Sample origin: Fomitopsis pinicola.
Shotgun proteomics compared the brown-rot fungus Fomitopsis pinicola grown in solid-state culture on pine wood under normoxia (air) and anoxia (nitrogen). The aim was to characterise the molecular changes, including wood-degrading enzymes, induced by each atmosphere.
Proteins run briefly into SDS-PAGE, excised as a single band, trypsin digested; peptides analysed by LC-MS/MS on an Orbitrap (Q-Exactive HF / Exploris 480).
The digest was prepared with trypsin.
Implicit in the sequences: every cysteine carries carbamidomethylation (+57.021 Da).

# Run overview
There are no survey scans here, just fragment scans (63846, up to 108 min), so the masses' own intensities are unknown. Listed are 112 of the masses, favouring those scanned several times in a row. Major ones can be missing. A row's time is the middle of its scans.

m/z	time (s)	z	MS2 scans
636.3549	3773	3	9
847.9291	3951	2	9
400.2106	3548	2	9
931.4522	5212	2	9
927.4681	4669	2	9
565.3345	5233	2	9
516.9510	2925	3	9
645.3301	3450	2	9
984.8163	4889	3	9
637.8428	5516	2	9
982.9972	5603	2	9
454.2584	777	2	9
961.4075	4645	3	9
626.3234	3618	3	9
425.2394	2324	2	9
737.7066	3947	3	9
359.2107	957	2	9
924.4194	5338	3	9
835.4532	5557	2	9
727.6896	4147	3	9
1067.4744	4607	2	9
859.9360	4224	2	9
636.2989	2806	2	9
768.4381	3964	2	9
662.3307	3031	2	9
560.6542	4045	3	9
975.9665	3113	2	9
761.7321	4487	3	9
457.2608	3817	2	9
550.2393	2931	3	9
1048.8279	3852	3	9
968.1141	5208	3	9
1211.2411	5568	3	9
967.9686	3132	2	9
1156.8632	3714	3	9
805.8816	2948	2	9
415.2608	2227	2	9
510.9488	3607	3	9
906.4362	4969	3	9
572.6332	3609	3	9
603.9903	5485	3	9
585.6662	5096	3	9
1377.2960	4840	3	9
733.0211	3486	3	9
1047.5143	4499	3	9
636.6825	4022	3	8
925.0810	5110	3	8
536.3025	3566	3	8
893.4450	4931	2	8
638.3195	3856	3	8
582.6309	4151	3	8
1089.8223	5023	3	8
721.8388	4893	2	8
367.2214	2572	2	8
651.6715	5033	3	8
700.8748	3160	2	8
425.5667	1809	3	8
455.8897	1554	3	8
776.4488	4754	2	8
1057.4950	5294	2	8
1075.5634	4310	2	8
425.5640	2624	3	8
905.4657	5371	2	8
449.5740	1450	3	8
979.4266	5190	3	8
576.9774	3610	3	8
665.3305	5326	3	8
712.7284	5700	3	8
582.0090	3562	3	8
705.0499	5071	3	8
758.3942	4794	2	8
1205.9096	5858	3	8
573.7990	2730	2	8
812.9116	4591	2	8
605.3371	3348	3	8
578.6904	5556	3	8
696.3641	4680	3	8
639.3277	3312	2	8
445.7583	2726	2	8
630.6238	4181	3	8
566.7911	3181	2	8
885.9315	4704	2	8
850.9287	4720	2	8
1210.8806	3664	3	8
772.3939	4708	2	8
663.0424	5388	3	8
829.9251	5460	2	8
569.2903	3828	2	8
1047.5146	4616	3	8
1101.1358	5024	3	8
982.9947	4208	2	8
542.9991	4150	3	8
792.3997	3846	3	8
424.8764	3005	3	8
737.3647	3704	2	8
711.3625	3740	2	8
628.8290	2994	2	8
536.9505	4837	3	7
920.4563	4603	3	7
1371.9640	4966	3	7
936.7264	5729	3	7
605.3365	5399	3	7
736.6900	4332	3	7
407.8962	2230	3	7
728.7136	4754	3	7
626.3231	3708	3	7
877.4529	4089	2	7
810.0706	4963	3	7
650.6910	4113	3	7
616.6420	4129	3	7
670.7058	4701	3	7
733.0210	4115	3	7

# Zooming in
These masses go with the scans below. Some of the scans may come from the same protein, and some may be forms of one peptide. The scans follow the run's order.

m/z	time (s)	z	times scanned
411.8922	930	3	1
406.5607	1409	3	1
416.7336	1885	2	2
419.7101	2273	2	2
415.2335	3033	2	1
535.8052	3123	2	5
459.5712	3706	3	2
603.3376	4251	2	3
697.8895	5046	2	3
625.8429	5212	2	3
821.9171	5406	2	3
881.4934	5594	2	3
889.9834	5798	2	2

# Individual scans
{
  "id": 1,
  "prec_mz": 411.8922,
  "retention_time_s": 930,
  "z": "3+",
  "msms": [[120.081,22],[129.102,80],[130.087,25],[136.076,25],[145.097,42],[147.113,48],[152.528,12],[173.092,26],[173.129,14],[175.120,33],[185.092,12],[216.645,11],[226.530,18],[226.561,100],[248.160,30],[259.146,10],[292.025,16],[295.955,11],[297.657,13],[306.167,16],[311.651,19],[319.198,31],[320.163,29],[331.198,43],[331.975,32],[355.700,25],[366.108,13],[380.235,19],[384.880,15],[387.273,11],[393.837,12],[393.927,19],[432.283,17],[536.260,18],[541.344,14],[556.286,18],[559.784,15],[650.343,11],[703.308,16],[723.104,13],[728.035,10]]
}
Ranking: {"GVRDQM[Oxidation]VIATK": "99%"}
Identified fragments:
129.102	a2
147.113	y1
319.198	y3
248.160	y2
130.087	y1-17
556.286	b5
432.283	y4
703.308	b6
216.645	y4^2+

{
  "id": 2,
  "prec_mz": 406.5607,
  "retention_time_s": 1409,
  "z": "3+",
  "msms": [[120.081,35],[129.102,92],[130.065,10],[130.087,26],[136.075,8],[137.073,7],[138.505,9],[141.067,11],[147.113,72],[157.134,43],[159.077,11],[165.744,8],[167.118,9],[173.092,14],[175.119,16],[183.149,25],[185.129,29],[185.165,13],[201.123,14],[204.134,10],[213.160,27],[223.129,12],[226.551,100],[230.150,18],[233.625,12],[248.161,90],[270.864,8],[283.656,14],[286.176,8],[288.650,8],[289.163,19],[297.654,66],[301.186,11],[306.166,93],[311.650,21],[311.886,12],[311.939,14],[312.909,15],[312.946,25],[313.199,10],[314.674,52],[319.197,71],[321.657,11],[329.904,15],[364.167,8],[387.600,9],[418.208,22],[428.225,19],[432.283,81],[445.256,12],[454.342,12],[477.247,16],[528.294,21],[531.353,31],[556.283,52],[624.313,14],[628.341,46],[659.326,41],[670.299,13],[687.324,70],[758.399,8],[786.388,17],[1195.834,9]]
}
Compared with scan 1, the neutral mass is about 15.99 Da lighter. Shared peaks include that scan's b5, y1, y2, y3 and y4. Shifted by that mass: that scan's b6 to 687.324.
Ranking: {"GVRDQMVIATK": "99%"}
Identified fragments:
129.102	a2
248.161	y2
432.283	y4
147.113	y1
319.197	y3
687.324	b6
556.283	b5
157.134	internal IA-28
659.326	a6
531.353	y5
185.129	internal IA
213.160	internal VI
130.087	y1-17
428.225	b4
230.150	y2-18
786.388	b7
477.247	b9-17^2+
173.092	internal AT
185.165	internal VI-28
670.299	b6-17
301.186	y3-18
313.199	b3
758.399	a7
286.176	internal IAT

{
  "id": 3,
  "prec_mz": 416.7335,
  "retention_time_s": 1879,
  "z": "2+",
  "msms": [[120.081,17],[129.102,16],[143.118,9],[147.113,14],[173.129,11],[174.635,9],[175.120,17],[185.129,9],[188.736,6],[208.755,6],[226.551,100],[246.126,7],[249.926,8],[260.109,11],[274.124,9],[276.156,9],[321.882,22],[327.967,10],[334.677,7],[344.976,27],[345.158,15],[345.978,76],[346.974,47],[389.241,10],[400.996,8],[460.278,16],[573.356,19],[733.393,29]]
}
Ranking: {"VCLALEK": "99%"}
Identified fragments:
733.393	y6
573.356	y5
129.102	y1-18
460.278	y4
147.113	y1
260.109	b2
389.241	y3
276.156	y2

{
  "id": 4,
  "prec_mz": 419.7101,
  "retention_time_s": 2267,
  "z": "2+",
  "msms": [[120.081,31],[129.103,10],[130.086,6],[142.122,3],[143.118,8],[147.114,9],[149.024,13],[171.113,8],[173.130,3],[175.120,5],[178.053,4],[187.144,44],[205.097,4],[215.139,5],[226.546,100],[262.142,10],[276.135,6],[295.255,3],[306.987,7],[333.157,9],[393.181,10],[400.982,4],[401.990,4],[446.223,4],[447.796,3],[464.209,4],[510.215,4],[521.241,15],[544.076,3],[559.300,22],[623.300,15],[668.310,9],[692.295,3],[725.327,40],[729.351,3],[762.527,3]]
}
Ranking: {"IGFGAMDK": "99%"}
Identified fragments:
725.327	y7
120.081	immonium F
521.241	y5
393.181	y3
262.142	y2
129.103	y1-18
668.310	y6
333.157	internal GFGA
147.114	y1
143.118	a2
171.113	b2
276.135	internal FGA
130.086	y1-17

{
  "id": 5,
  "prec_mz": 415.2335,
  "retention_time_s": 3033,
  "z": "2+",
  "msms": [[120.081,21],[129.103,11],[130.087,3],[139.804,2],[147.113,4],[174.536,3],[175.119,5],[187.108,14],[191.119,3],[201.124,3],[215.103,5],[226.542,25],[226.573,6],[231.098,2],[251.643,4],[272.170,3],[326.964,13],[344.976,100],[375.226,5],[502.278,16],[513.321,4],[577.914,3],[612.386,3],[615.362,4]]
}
Ranking: {"DVIPMVR": "50%"}
Identified fragments:
502.278	y4
187.108	a2
175.119	y1
215.103	b2
615.362	y5
251.643	y4^2+

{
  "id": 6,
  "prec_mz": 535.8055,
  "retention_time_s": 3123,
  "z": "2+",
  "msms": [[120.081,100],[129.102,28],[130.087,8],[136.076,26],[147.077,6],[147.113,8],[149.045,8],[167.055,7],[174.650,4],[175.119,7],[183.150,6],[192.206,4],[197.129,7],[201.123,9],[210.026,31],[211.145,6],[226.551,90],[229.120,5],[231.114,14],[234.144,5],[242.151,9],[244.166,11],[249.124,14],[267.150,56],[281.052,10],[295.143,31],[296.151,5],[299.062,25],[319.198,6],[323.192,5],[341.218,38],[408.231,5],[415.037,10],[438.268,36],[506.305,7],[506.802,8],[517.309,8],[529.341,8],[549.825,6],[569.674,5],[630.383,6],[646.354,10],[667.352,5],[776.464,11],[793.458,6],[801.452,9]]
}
Ranking: {"FFIQPPPPK": "99%"}
Identified fragments:
120.081	immonium F
267.150	a2
341.218	y3
438.268	y4
295.143	b2
129.102	y1-18
244.166	y2
776.464	y7
646.354	y6-17
242.151	internal IQ
130.087	y1-17
147.113	y1
408.231	b3

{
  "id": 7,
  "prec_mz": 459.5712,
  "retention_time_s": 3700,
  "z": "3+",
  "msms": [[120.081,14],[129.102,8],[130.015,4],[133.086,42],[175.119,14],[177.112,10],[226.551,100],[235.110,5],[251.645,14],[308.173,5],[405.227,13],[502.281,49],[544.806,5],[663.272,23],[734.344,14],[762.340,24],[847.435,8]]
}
Ranking: {"DFERDVIPMVR": "99%"}
Identified fragments:
502.281	y4
762.340	b6
663.272	b5
175.119	y1
120.081	immonium F
251.645	y4^2+
734.344	a6
405.227	y3
235.110	a2

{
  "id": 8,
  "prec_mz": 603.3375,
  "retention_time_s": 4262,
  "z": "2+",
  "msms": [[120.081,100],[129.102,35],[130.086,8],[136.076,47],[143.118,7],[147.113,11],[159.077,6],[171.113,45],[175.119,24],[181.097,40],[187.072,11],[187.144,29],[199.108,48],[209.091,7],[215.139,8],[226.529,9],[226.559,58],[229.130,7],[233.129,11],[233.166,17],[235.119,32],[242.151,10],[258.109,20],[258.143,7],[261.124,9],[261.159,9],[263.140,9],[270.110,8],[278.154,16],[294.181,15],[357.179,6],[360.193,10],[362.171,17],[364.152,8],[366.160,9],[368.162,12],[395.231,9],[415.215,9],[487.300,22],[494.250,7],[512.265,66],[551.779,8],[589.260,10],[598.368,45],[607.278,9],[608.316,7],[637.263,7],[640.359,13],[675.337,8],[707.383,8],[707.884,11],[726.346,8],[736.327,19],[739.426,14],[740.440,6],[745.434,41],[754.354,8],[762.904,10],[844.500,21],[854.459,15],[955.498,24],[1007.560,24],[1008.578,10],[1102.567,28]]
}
Ranking: {"TPYVFPVIGGR": "75%"}
Identified fragments:
120.081	immonium F
199.108	b2
136.076	immonium Y
598.368	y6
171.113	a2
745.434	y7
181.097	b2-18
1007.560	y9
175.119	y1
844.500	y8
362.171	b3
360.193	internal PYV
608.316	b5

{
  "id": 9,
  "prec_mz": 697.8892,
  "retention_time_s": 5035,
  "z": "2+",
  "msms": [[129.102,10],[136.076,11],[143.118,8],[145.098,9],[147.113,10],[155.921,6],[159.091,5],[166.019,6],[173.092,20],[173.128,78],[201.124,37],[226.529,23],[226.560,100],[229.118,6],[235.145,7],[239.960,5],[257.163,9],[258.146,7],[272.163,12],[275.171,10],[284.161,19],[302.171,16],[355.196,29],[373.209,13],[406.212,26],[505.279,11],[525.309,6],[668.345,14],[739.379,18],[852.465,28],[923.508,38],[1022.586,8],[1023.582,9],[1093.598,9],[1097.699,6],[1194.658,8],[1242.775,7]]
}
Ranking: {"SITAVALAYVMQK": "98%"}
Identified fragments:
173.128	a2
923.508	y8
201.124	b2
355.196	b4-18
852.465	y7
406.212	y3
173.092	internal TA
284.161	b3-18
739.379	y6
302.171	b3
668.345	y5
373.209	b4
505.279	y4
136.076	immonium Y
129.102	y1-18
275.171	y2
147.113	y1
1093.598	y10
145.098	internal TA-28
257.163	y2-18
1194.658	y11
258.146	y2-17
525.309	b6-18

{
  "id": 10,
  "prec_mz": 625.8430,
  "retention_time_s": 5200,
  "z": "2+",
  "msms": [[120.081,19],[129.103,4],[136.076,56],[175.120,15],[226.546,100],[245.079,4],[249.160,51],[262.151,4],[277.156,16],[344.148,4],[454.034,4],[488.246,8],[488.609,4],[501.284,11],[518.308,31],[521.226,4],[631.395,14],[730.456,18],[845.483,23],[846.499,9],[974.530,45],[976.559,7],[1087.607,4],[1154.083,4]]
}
Ranking: {"YLEDVLPFVR": "99%"}
Identified fragments:
136.076	immonium Y
249.160	a2
974.530	y8
518.308	y4
845.483	y7
120.081	immonium F
730.456	y6
277.156	b2
175.120	y1
631.395	y5
501.284	y4-17
521.226	b4
245.079	internal ED
1087.607	y9
344.148	internal EDV

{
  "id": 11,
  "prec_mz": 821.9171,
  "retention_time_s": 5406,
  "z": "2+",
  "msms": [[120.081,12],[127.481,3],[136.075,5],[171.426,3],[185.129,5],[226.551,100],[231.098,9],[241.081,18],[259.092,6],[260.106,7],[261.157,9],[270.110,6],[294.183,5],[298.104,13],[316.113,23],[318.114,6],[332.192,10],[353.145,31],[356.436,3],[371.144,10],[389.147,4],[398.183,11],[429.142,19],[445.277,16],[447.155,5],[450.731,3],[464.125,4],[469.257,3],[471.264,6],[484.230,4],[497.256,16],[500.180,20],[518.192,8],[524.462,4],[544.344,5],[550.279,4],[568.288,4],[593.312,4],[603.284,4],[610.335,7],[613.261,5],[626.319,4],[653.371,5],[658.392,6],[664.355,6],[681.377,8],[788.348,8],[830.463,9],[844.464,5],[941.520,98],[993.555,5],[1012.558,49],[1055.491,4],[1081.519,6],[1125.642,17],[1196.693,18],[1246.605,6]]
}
Ranking: {"EEGMALAPWNVLAGGK": "99%"}
Identified fragments:
941.520	y9
1012.558	y10
316.113	b3
500.180	b5-18
429.142	b4-18
241.081	b2-18
1125.642	y11
445.277	y5
298.104	b3-18
398.183	internal PWN
332.192	y4
261.157	y3
231.098	a2
518.192	b5
260.106	internal GMA
610.335	internal PWNVL
658.392	y7
318.114	internal EGM
259.092	b2
471.264	y9^2+
447.155	b4
544.344	y6
844.464	y8
185.129	internal AL
613.261	b6-18
389.147	internal EGMA

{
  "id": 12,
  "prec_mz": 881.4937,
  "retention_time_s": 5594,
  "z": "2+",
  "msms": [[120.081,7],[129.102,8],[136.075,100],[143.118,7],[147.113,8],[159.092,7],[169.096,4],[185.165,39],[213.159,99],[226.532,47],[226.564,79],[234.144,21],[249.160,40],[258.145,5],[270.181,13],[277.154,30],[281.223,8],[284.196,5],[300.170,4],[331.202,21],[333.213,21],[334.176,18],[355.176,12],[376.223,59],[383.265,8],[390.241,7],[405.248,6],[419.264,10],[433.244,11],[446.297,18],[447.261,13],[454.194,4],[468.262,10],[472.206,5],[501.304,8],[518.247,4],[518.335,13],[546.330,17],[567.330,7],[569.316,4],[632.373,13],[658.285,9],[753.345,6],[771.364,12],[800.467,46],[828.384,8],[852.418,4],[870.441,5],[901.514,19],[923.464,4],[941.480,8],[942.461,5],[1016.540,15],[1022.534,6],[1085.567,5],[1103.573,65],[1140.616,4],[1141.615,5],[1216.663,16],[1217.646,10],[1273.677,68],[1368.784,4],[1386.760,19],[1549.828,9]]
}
Ranking: {"VLYLGISDTPAWIVSK": "99%"}
Identified fragments:
136.075	immonium Y
213.159	b2
1273.677	y12
1103.573	y10
376.223	b3
800.467	y7
249.160	internal LY-28
185.165	a2
277.154	internal LY
234.144	y2
333.213	y3
901.514	y8
1386.760	y13
446.297	y4
334.176	internal YLG
546.330	b5
1216.663	y11
1016.540	y9
447.261	internal LYLG
518.335	a5
632.373	y5
355.176	internal PAW
468.262	internal PAWI
1549.828	y14
129.102	y1-18
147.113	y1
159.092	immonium W
567.330	internal PAWIV
390.241	internal LYL
258.145	internal GIS
1085.567	y10-18
284.196	internal LGI
300.170	internal WI
169.096	internal PA

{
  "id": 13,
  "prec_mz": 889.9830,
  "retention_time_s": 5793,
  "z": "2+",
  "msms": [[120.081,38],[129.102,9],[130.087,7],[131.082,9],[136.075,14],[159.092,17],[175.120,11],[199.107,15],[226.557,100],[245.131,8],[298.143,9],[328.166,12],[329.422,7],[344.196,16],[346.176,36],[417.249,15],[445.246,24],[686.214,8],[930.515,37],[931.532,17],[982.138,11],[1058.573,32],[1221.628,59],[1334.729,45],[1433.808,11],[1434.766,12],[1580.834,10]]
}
Ranking: {"TPFVIYQGAWSILQR": "99%"}
Identified fragments:
1221.628	y10
1334.729	y11
120.081	immonium F
930.515	y8
346.176	b3
1058.573	y9
445.246	b4
159.092	immonium W
344.196	internal PFV
417.249	a4
199.107	b2
136.075	immonium Y
328.166	b3-18
1433.808	y12
175.120	y1
1580.834	y13

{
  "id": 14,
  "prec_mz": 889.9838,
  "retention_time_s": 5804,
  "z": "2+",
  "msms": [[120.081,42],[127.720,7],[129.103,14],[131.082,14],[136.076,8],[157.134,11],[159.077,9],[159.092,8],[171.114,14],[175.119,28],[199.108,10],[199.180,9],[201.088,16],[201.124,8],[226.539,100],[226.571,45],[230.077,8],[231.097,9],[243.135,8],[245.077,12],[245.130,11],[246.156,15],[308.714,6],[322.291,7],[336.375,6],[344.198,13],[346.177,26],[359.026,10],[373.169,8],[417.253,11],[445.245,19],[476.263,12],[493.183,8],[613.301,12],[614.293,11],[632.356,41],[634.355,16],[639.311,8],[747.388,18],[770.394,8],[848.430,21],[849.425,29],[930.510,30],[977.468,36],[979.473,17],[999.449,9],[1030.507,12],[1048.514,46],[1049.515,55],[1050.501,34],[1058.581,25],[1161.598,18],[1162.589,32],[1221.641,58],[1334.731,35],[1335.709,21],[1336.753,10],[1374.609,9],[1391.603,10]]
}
The same precursor as scan 13 and at about the same time. Shared peaks include scan 13's b2, b3, b4, y1, y8, y9, y10 and y11.
Ranking: {"TPFVIYQGAWSILQR": "99%"}
Identified fragments:
1221.641	y10
120.081	immonium F
1334.731	y11
930.510	y8
175.119	y1
346.177	b3
1058.581	y9
445.245	b4
171.114	a2
344.198	internal PFV
417.253	a4
199.108	b2
136.076	immonium Y
159.092	immonium W
Further peaks fit a co-eluting peptide: IENQQGVDNFDEILAETDGVMVAR, 3+, precursor 888.43. Ions: b2 243.135, y2 246.156, y4 476.263, y6 632.356, y7 747.388, y8 848.430, y9 977.468, y10 1048.514, y11 1161.598

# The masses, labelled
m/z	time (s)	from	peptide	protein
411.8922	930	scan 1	GVRDQM[Oxidation]VIATK	NADP-dependent oxidoreductase domain-containing protein (S8EAD7)
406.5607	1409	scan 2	GVRDQMVIATK	NADP-dependent oxidoreductase domain-containing protein (S8EAD7)
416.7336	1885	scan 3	VCLALEK	NADP-dependent oxidoreductase domain-containing protein (S8EAD7)
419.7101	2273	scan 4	IGFGAMDK	NADP-dependent oxidoreductase domain-containing protein (S8EAD7)
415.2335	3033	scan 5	DVIPMVR (only a guess)	NADP-dependent oxidoreductase domain-containing protein (S8EAD7), if the peptide is right
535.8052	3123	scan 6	FFIQPPPPK	NADP-dependent oxidoreductase domain-containing protein (S8EAD7)
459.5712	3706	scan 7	DFERDVIPMVR	NADP-dependent oxidoreductase domain-containing protein (S8EAD7)
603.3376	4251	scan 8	TPYVFPVIGGR (uncertain)	-
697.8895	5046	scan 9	SITAVALAYVMQK	NADP-dependent oxidoreductase domain-containing protein (S8EAD7)
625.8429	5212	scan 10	YLEDVLPFVR	NADP-dependent oxidoreductase domain-containing protein (S8EAD7)
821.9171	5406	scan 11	EEGMALAPWNVLAGGK	NADP-dependent oxidoreductase domain-containing protein (S8EAD7)
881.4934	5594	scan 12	VLYLGISDTPAWIVSK	NADP-dependent oxidoreductase domain-containing protein (S8EAD7)
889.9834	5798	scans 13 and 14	TPFVIYQGAWSILQR	NADP-dependent oxidoreductase domain-containing protein (S8EAD7)

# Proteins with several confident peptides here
- Scans 1, 2, 3, 4, 6, 7, 9, 10, 11, 12, 13 and 14: 10 peptides of NADP-dependent oxidoreductase domain-containing protein (FOMPIDRAFT_1023018, S8EAD7, Fomitopsis schrenkii). These scans cover residues 4-12, 46-53, 94-104, 175-190, 201-242, 276-282, 291-303 and 337-346 of its 383 residues. Scan 5 may belong here too.